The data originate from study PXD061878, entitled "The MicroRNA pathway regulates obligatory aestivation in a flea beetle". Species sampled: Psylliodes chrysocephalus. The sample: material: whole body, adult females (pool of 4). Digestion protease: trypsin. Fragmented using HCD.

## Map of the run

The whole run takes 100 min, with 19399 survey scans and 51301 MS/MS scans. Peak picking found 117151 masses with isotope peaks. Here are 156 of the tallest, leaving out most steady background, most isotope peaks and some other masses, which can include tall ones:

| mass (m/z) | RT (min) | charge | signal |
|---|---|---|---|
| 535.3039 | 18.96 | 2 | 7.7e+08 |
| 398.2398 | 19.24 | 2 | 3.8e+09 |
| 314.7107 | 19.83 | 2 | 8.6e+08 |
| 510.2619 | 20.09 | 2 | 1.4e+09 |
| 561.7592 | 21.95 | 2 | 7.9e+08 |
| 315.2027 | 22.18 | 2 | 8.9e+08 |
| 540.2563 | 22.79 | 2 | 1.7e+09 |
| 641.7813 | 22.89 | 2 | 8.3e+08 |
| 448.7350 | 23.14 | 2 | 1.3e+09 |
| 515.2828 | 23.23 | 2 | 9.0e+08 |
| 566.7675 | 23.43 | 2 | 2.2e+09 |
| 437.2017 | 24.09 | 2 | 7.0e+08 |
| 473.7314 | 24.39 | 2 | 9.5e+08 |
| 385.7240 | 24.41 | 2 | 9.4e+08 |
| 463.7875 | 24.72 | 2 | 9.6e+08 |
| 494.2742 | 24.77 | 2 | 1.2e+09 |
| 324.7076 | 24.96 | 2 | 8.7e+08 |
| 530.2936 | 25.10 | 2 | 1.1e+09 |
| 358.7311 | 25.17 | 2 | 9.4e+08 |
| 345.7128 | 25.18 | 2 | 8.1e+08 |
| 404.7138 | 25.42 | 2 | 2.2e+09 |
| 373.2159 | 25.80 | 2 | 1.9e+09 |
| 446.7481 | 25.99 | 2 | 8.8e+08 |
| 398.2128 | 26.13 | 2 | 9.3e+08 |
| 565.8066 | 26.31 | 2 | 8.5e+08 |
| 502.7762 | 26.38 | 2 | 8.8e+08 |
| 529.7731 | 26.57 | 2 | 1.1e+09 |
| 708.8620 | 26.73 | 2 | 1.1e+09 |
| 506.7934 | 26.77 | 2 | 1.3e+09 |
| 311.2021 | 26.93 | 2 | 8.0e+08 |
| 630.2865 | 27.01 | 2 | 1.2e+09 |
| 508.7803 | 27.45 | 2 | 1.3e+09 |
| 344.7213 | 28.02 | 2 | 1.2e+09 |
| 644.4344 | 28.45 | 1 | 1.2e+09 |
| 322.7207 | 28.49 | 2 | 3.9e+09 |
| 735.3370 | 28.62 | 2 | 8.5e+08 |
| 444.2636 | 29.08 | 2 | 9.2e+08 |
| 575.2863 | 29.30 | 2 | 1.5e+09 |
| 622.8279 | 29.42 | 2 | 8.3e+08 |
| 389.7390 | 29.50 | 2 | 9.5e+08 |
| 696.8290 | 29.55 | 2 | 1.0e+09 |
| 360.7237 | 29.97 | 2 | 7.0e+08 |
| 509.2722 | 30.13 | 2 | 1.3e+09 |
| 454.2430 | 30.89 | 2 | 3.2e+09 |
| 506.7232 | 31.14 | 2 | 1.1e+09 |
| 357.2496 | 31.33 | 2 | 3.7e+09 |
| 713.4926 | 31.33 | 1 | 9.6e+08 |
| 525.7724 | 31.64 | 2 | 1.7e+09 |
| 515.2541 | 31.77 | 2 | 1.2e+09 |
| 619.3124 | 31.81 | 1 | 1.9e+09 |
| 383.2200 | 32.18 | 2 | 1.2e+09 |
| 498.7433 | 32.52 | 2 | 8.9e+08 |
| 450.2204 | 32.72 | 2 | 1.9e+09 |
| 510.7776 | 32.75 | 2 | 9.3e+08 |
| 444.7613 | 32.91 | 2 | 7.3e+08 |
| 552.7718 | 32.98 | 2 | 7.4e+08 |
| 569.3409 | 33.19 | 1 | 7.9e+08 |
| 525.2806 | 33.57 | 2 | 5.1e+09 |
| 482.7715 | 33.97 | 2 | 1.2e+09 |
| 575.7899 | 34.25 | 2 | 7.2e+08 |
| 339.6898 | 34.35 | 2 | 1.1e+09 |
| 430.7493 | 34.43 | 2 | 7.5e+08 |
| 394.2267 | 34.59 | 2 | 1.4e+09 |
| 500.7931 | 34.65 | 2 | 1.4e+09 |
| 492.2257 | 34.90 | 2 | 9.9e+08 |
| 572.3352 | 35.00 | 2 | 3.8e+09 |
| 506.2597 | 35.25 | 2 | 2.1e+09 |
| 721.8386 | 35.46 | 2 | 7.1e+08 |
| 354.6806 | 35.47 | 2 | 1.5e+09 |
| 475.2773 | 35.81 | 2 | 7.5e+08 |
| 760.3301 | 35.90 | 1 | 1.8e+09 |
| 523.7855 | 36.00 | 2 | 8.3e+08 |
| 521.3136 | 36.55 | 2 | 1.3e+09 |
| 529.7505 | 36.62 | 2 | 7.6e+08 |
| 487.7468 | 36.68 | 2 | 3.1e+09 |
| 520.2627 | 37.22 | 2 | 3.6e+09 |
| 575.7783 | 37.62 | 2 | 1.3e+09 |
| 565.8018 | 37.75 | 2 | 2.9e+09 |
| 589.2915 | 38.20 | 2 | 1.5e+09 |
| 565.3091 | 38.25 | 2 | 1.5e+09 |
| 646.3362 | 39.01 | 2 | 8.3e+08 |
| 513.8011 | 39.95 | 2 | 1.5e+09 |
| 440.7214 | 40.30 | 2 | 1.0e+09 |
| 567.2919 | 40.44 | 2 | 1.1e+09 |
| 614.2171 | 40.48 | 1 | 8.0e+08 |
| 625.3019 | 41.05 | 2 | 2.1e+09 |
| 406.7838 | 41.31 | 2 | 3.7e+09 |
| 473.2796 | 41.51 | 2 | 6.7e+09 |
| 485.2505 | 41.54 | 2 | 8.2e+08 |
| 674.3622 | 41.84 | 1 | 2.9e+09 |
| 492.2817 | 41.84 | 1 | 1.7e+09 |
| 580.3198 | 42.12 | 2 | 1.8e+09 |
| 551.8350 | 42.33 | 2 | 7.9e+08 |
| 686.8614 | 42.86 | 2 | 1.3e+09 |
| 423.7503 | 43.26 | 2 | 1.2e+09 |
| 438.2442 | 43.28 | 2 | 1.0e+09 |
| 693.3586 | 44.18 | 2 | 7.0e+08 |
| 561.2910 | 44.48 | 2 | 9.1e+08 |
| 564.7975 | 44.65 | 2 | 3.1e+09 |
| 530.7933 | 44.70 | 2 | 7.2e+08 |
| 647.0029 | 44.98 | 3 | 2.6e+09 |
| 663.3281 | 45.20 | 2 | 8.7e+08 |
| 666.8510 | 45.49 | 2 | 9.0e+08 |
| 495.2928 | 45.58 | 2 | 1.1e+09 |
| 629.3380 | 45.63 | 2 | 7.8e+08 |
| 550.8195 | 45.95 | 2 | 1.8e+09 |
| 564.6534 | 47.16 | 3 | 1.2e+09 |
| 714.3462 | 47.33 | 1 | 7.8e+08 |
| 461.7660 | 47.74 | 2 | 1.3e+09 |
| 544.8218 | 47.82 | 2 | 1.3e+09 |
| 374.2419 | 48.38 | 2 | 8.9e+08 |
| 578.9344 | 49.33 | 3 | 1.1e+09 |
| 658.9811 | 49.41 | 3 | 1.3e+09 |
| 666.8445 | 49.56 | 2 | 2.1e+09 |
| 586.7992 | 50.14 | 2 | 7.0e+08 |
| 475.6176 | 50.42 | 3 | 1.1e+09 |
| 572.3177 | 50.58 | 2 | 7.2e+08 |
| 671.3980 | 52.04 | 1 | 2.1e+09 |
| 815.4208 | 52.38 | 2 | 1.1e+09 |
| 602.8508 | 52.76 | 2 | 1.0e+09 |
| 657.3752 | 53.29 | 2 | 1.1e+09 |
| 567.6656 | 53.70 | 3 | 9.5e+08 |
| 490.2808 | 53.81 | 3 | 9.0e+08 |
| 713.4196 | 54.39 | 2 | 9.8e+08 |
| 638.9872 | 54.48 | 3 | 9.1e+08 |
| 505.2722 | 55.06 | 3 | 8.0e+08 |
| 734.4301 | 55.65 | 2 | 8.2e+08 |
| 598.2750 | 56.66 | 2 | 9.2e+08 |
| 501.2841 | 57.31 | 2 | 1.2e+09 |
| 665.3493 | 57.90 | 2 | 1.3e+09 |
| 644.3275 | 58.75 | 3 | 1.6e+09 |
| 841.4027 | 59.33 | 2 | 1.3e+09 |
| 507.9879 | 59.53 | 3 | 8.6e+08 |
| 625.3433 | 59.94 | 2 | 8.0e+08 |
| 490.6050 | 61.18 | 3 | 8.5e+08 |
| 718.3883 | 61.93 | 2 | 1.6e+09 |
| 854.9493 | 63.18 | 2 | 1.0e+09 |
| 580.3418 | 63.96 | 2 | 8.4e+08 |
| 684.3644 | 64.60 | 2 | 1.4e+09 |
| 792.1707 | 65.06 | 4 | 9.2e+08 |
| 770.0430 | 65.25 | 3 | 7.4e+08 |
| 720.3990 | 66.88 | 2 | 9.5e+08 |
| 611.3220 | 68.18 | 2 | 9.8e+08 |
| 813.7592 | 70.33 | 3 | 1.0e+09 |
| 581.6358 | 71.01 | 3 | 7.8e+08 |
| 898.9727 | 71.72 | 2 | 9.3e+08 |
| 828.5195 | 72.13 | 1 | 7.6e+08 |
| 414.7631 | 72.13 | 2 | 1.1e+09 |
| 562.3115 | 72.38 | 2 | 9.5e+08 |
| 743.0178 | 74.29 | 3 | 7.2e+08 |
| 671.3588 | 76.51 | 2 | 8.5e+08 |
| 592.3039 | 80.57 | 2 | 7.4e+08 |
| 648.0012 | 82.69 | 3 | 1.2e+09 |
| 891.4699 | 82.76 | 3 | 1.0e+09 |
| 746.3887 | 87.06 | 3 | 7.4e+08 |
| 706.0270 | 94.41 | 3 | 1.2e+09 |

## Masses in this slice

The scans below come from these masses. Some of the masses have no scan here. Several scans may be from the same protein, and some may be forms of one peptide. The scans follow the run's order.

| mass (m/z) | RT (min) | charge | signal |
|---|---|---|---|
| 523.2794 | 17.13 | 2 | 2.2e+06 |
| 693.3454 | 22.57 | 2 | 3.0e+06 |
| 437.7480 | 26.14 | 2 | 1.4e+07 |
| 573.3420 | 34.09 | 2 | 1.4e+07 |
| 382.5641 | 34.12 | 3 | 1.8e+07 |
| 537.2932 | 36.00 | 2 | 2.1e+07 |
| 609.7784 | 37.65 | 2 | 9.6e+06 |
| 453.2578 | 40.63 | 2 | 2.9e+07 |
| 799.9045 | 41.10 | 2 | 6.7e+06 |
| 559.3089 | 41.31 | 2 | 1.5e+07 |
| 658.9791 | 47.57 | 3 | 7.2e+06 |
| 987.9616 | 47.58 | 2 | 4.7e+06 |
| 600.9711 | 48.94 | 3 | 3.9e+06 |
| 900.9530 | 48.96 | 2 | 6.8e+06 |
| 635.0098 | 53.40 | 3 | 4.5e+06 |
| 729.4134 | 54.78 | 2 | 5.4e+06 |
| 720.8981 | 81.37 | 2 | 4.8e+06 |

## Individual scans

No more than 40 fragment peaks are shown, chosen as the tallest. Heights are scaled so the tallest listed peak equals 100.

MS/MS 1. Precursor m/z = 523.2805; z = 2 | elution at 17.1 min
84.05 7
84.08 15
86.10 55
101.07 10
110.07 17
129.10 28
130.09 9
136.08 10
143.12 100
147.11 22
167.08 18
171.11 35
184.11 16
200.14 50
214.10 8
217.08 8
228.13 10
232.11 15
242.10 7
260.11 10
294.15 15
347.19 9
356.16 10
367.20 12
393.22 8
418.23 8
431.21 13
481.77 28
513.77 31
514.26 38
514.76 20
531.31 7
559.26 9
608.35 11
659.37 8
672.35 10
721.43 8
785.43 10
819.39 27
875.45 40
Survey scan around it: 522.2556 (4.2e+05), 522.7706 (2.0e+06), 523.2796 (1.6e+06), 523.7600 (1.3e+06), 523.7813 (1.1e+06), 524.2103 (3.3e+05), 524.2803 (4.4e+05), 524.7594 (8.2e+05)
Peak assignments: 84.05 (imm(E-H2O)), 84.08 (imm(K-NH3)), 86.10 (imm(L/I)), 101.07 (imm(Q)), 129.10 (y1-H2O), 130.09 (y1-NH3), 143.12 (a2), 147.11 (y1), 171.11 (b2), 217.08 (internal-SE), 347.19 (y3), 418.23 (y4), 531.31 (y5), 659.37 (y6), 875.45 (y8)
Interpretation: AVSEQLAAEK [0.99]
Protein: Myosin heavy chain, non-muscle (PSYICH_LOCUS2261, A0A9P0CKH4)

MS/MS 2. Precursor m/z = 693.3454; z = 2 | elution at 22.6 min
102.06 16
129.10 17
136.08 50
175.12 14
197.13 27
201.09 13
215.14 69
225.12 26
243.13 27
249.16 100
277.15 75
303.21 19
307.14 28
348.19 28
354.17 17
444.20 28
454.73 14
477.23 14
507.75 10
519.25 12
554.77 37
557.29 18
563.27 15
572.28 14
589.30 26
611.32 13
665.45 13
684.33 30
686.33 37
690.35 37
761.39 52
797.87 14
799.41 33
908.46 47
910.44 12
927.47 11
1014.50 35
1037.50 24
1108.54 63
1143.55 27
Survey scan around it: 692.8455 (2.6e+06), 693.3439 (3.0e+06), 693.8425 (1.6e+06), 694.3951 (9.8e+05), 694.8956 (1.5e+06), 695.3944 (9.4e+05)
Peak assignments: 102.06 (a1), 129.10 (y1-H2O), 215.14 (a2), 225.12 (b2-H2O), 243.13 (b2), 307.14 (y2), 354.17 (b3-H2O), 444.20 (y3), 507.75 (y8^2), 557.29 (y4), 563.27 (y9-H2O^2), 572.28 (y9^2), 684.33 (p-H2O^2), 686.33 (y5), 799.41 (y6), 910.44 (y7-NH3), 927.47 (y7), 1014.50 (y8), 1143.55 (y9)
Interpretation: ELESQIELHC[+57.0215]K [0.90]
Protein: Myosin heavy chain, non-muscle (PSYICH_LOCUS2261, A0A9P0CKH4)
Looks chimeric with: YLAEFATGNDRK (2+), giving 277.15 (b2), 303.21 (y2), 348.19 (b3), 477.23 (b4), 589.30 (y5), 690.35 (y6), 761.39 (y7), 908.46 (y8), 1037.50 (y9), 1108.54 (y10)

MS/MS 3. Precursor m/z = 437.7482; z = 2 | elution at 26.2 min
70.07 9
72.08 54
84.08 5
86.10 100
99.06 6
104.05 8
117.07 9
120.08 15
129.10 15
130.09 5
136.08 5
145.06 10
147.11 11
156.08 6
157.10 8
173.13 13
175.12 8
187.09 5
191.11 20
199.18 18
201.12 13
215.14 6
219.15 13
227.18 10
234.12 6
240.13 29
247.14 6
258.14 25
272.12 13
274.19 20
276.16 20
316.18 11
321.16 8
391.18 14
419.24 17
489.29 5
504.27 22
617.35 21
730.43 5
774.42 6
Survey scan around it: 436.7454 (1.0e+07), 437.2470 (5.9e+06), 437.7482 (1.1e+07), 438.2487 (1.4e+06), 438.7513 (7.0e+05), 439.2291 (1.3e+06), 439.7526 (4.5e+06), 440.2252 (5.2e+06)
Peak assignments: 84.08 (imm(K-NH3)), 86.10 (imm(L/I)), 117.07 (a2), 129.10 (y1-H2O), 130.09 (y1-NH3), 145.06 (b2), 147.11 (y1), 173.13 (internal-SL-CO), 199.18 (internal-LL-CO), 201.12 (internal-SL), 227.18 (internal-LL), 240.13 (b3-H2O), 258.14 (b3), 276.16 (y2), 391.18 (y3), 504.27 (y4), 617.35 (y5), 730.43 (y6)
Interpretation: GSLLIDEK [0.99]
Protein: Myosin heavy chain, non-muscle (PSYICH_LOCUS2261, A0A9P0CKH4)

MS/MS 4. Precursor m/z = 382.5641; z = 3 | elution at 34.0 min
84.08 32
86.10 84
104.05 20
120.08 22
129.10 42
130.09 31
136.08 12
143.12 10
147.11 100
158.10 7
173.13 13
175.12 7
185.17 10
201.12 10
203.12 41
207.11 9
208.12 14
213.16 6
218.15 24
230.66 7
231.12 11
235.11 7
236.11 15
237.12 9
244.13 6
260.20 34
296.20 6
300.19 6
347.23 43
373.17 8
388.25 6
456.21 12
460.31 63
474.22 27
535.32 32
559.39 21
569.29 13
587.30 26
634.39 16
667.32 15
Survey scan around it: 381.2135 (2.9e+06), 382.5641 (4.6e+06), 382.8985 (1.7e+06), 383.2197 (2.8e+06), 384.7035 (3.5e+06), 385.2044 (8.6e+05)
Peak assignments: 84.08 (imm(K-NH3)), 86.10 (imm(L/I)), 129.10 (y1-H2O), 130.09 (y1-NH3), 147.11 (y1), 173.13 (internal-LS-CO), 185.17 (internal-LV-CO), 201.12 (internal-LS), 213.16 (internal-LV), 230.66 (y4^2), 244.13 (b2), 260.20 (y2), 300.19 (internal-VLS), 347.23 (y3), 373.17 (b3), 456.21 (b4-H2O), 460.31 (y4), 474.22 (b4), 559.39 (y5), 569.29 (b5-H2O), 587.30 (b5)
Interpretation: DKETLVLSLK [0.99]
Protein: Myosin heavy chain, non-muscle (PSYICH_LOCUS2261, A0A9P0CKH4)

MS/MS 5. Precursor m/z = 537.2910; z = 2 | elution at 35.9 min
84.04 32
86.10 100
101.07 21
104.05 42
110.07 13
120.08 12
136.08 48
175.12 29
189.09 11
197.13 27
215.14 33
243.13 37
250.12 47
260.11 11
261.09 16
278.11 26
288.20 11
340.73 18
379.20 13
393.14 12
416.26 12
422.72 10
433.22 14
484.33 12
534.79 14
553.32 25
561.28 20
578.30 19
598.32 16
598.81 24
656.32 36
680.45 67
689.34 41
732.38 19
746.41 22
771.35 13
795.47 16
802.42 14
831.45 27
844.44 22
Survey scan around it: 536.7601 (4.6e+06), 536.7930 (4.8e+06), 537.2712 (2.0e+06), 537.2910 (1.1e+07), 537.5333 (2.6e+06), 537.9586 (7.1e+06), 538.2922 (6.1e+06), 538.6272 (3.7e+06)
Peak assignments: 84.04 (imm(E-H2O)), 86.10 (imm(L/I)), 101.07 (imm(Q)), 104.05 (imm(M)), 175.12 (y1), 215.14 (a2), 243.13 (b2), 288.20 (y2), 732.38 (y6), 831.45 (y7)
Interpretation: LEVNMQALR [0.98]
Protein: Myosin heavy chain, non-muscle (PSYICH_LOCUS2261, A0A9P0CKH4)

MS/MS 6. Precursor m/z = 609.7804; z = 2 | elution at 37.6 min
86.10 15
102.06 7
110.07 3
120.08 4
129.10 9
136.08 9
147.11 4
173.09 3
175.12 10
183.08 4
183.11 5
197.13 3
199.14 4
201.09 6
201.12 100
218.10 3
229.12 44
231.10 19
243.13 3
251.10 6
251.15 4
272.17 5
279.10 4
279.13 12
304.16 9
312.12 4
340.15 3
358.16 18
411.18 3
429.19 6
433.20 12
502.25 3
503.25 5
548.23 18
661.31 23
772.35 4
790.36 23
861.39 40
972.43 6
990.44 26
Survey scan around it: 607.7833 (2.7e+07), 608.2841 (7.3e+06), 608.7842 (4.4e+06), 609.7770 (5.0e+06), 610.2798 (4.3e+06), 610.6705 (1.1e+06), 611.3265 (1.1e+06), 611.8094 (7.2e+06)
Peak assignments: 86.10 (imm(L/I)), 102.06 (imm(E)), 173.09 (internal-EA-CO), 175.12 (y1), 183.08 (internal-EA-H2O), 201.09 (internal-EA), 201.12 (a2), 229.12 (b2), 243.13 (internal-LE), 304.16 (y2), 340.15 (b3-H2O), 358.16 (b3), 429.19 (b4), 433.20 (y3), 548.23 (y4), 661.31 (y5), 772.35 (y6-H2O), 790.36 (y6), 861.39 (y7), 972.43 (y8-H2O), 990.44 (y8)
Interpretation: DLEAELDEER [0.99]
Protein: Myosin heavy chain, non-muscle (PSYICH_LOCUS2261, A0A9P0CKH4)

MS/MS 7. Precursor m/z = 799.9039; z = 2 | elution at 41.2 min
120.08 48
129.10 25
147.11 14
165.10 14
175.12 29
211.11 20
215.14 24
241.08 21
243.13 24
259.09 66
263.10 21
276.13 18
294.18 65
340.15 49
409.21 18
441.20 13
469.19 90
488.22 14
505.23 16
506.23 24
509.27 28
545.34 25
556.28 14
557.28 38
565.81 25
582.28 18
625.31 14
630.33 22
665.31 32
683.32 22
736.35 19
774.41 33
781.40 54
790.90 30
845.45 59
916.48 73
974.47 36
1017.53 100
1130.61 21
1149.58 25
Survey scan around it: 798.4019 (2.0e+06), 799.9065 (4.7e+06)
Peak assignments: 175.12 (y1), 211.11 (b2), 215.14 (internal-LT), 241.08 (internal-EE-H2O), 243.13 (internal-EL), 259.09 (internal-EE), 340.15 (b3), 441.20 (a4), 469.19 (b4), 509.27 (y9^2), 545.34 (y4), 565.81 (y10^2), 582.28 (b5), 630.33 (y11^2), 665.31 (b6-H2O), 683.32 (b6), 736.35 (b7-H2O), 774.41 (y6), 790.90 (p-H2O^2), 845.45 (y7), 916.48 (y8), 1017.53 (y9), 1130.61 (y10)
Interpretation: [-17.0265]-QVEELTAANDKLER [0.99]
Protein: Myosin heavy chain, non-muscle (PSYICH_LOCUS2261, A0A9P0CKH4)

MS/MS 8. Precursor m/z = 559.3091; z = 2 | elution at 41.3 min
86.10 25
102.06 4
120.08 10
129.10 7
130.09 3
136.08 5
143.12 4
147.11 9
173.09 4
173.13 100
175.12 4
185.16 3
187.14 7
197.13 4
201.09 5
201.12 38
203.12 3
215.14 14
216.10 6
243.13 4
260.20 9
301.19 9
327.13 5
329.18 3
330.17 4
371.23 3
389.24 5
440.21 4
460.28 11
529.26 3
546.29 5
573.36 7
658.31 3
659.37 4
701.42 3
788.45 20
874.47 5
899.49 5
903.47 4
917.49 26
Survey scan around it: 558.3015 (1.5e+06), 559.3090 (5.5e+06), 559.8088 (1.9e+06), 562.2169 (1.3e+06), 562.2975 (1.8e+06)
Peak assignments: 86.10 (imm(L/I)), 102.06 (imm(E)), 129.10 (y1-H2O), 130.09 (y1-NH3), 147.11 (y1), 173.13 (a2), 201.12 (b2), 215.14 (internal-LE-CO), 216.10 (internal-SQ), 243.13 (internal-LE), 260.20 (y2), 329.18 (internal-SQL), 330.17 (b3), 371.23 (y3-H2O), 389.24 (y3), 460.28 (y4), 573.36 (y5), 701.42 (y6), 788.45 (y7), 899.49 (y8-H2O), 917.49 (y8)
Interpretation: SLESQLAELK [0.99]
Protein: Myosin heavy chain, non-muscle (PSYICH_LOCUS2261, A0A9P0CKH4)

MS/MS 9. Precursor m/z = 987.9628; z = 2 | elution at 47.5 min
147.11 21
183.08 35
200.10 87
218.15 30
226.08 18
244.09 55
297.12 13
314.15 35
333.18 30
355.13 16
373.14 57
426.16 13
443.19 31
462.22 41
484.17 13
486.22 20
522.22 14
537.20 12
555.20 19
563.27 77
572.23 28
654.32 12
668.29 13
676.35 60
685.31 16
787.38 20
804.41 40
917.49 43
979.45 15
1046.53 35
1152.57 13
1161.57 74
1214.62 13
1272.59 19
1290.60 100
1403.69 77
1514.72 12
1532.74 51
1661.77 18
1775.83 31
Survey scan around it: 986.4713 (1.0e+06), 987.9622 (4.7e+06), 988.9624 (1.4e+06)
Peak assignments: 147.11 (y1), 183.08 (b2-NH3), 200.10 (b2), 218.15 (y2), 226.08 (internal-NE-H2O), 244.09 (internal-NE), 297.12 (b3-NH3), 314.15 (b3), 333.18 (y3), 355.13 (internal-NEE-H2O), 373.14 (internal-NEE), 426.16 (b4-NH3), 443.19 (b4), 462.22 (y4), 486.22 (internal-NEEL), 555.20 (b5-NH3), 563.27 (y5), 572.23 (b5), 668.29 (b6-NH3), 676.35 (y6), 685.31 (b6), 787.38 (y7-NH3), 804.41 (y7), 917.49 (y8), 979.45 (p-NH3^2), 1046.53 (y9), 1161.57 (y10), 1272.59 (y11-H2O), 1290.60 (y11), 1403.69 (y12), 1514.72 (y13-H2O), 1532.74 (y13), 1661.77 (y14), 1775.83 (y15)
Interpretation: AQNEELEDELQLTEDAK [0.99]
Protein: Myosin heavy chain, non-muscle (PSYICH_LOCUS2261, A0A9P0CKH4)

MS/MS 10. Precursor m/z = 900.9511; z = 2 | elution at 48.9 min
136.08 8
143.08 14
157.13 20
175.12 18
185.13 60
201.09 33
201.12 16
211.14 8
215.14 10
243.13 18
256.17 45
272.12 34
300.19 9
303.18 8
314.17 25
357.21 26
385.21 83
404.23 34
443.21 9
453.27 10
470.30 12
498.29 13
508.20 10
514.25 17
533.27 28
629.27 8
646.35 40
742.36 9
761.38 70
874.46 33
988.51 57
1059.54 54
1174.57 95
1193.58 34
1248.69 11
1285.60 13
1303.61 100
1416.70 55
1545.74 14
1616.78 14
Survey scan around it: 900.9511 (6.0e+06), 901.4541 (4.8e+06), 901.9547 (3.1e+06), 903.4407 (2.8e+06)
Peak assignments: 143.08 (internal-AA), 157.13 (a2), 175.12 (y1), 185.13 (b2), 201.09 (internal-AE), 215.14 (internal-EL-CO), 243.13 (internal-EL), 256.17 (b3), 272.12 (internal-AAE), 303.18 (y2), 314.17 (internal-AEL), 357.21 (a4), 385.21 (b4), 404.23 (y3), 443.21 (internal-AELE), 470.30 (a5), 498.29 (b5), 533.27 (y4), 646.35 (y5), 742.36 (b7), 761.38 (y6), 874.46 (y7), 988.51 (y8), 1059.54 (y9), 1174.57 (y10), 1285.60 (y11-H2O), 1303.61 (y11), 1416.70 (y12), 1545.74 (y13), 1616.78 (y14)
Interpretation: IAAELEDANIDLETQR [0.99]
Protein: Myosin heavy chain, non-muscle (PSYICH_LOCUS2261, A0A9P0CKH4)

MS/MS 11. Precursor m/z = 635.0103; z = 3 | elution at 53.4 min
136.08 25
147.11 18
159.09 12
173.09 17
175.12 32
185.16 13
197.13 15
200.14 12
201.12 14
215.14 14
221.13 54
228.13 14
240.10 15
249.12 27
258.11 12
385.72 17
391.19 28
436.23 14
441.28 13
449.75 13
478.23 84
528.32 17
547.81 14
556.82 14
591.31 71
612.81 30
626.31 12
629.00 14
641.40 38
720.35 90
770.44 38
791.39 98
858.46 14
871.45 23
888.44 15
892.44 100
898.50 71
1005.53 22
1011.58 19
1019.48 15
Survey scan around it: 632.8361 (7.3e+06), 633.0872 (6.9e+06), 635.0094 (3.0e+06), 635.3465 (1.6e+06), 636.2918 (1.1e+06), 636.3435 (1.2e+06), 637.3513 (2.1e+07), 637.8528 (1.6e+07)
Peak assignments: 173.09 (internal-TA), 175.12 (y1), 197.13 (internal-LT-H2O), 200.14 (b2), 201.12 (internal-LS), 215.14 (internal-LT), 240.10 (internal-EQ-H2O), 258.11 (internal-EQ), 385.72 (b7^2), 391.19 (y3), 441.28 (b4), 449.75 (b8^2), 478.23 (y4), 528.32 (b5), 547.81 (b10-H2O^2), 556.82 (b10^2), 591.31 (y5), 629.00 (p-H2O^3), 641.40 (b6), 720.35 (y6), 770.44 (b7), 791.39 (y7), 892.44 (y8), 898.50 (b8), 1005.53 (y9), 1011.58 (b9)
Interpretation: KAQLSIEQLTAELSSER [0.99]
Protein: Myosin heavy chain, non-muscle (PSYICH_LOCUS2261, A0A9P0CKH4)

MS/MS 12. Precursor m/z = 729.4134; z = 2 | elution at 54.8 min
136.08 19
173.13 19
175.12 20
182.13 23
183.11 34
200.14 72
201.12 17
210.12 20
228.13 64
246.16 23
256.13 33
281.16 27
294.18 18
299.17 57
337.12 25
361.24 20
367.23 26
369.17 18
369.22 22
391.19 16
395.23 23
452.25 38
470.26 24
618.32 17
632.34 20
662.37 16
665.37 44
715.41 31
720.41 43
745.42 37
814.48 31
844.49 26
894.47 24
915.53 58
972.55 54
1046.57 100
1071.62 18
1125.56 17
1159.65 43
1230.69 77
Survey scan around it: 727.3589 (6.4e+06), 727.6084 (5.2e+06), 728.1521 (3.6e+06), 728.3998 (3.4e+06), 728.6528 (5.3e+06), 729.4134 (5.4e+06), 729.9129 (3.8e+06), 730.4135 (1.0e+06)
Peak assignments: 173.13 (internal-TV-CO), 175.12 (y1), 183.11 (internal-TV-H2O), 200.14 (a2), 201.12 (internal-TV), 210.12 (b2-H2O), 228.13 (b2), 246.16 (y2), 281.16 (b3-H2O), 299.17 (b3), 395.23 (b4-NH3), 470.26 (internal-QLVE), 715.41 (y6), 720.41 (p-H2O^2), 814.48 (y7), 915.53 (y8), 1046.57 (y9), 1159.65 (y10), 1230.69 (y11)
Interpretation: QVAIMTVQLVEAR [0.99]
Protein: Myosin heavy chain, non-muscle (PSYICH_LOCUS2261, A0A9P0CKH4)

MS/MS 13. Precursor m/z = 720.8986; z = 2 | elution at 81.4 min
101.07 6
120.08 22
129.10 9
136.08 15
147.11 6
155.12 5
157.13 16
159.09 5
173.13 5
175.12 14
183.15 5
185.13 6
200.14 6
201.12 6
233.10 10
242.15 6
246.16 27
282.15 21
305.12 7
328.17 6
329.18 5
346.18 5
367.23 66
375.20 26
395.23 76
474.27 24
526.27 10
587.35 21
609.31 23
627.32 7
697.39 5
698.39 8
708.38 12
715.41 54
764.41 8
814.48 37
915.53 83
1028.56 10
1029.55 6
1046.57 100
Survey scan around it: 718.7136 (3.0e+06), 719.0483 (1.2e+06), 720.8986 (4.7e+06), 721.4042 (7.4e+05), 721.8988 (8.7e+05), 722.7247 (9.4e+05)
Relative to scan 12, the neutral mass is about 17.03 Da lighter. Recurring here: that scan's y1, y2, y6, y7, y8 and y9. Shifted by that mass: that scan's b3 to 282.15.
Peak assignments: 101.07 (imm(Q)), 157.13 (internal-AI-CO), 173.13 (internal-TV-CO), 175.12 (y1), 185.13 (internal-AI), 201.12 (internal-TV), 233.10 (internal-MT), 242.15 (internal-QL), 246.16 (y2), 282.15 (b3), 328.17 (internal-IMT-H2O), 329.18 (internal-TVQ), 346.18 (internal-IMT), 367.23 (a4), 375.20 (y3), 395.23 (b4), 474.27 (y4), 526.27 (b5), 587.35 (y5), 609.31 (b6-H2O), 627.32 (b6), 697.39 (y6-H2O), 698.39 (y6-NH3), 708.38 (b7-H2O), 715.41 (y6), 814.48 (y7), 915.53 (y8), 1028.56 (y9-H2O), 1029.55 (y9-NH3), 1046.57 (y9)
Interpretation: [-17.0265]-QVAIMTVQLVEAR [0.99]
Protein: Myosin heavy chain, non-muscle (PSYICH_LOCUS2261, A0A9P0CKH4)

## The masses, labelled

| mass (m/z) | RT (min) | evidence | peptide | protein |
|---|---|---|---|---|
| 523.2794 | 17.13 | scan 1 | AVSEQLAAEK | Myosin heavy chain, non-muscle (A0A9P0CKH4) |
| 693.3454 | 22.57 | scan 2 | ELESQIELHC[+57.0215]K | Myosin heavy chain, non-muscle (A0A9P0CKH4) |
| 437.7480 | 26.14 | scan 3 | GSLLIDEK | Myosin heavy chain, non-muscle (A0A9P0CKH4) |
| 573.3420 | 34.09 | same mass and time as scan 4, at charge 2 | DKETLVLSLK | Myosin heavy chain, non-muscle (A0A9P0CKH4) |
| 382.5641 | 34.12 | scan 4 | DKETLVLSLK | Myosin heavy chain, non-muscle (A0A9P0CKH4) |
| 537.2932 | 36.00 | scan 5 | LEVNMQALR | Myosin heavy chain, non-muscle (A0A9P0CKH4) |
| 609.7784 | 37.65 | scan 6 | DLEAELDEER | Myosin heavy chain, non-muscle (A0A9P0CKH4) |
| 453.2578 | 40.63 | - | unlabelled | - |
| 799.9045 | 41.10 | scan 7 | [-17.0265]-QVEELTAANDKLER | Myosin heavy chain, non-muscle (A0A9P0CKH4) |
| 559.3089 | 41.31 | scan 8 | SLESQLAELK | Myosin heavy chain, non-muscle (A0A9P0CKH4) |
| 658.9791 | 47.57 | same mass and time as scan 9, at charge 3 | AQNEELEDELQLTEDAK | Myosin heavy chain, non-muscle (A0A9P0CKH4) |
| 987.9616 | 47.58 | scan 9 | AQNEELEDELQLTEDAK | Myosin heavy chain, non-muscle (A0A9P0CKH4) |
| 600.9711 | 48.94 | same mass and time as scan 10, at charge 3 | IAAELEDANIDLETQR | Myosin heavy chain, non-muscle (A0A9P0CKH4) |
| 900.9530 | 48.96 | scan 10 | IAAELEDANIDLETQR | Myosin heavy chain, non-muscle (A0A9P0CKH4) |
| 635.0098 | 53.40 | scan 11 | KAQLSIEQLTAELSSER | Myosin heavy chain, non-muscle (A0A9P0CKH4) |
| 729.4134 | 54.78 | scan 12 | QVAIMTVQLVEAR | Myosin heavy chain, non-muscle (A0A9P0CKH4) |
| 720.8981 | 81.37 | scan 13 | [-17.0265]-QVAIMTVQLVEAR | Myosin heavy chain, non-muscle (A0A9P0CKH4) |

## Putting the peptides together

- Scans 1, 2, 3, 4, 5, 6, 7, 8, 9, 10, 11, 12 and 13: 12 peptides of Myosin heavy chain, non-muscle (PSYICH_LOCUS2261, A0A9P0CKH4). These scans cover residues 1374-1386, 1416-1429, 1434-1449, 1471-1480, 1489-1498, 1545-1571, 1574-1582, 1609-1618, 1637-1647, 1733-1740 and 1770-1786 of its 1982 residues.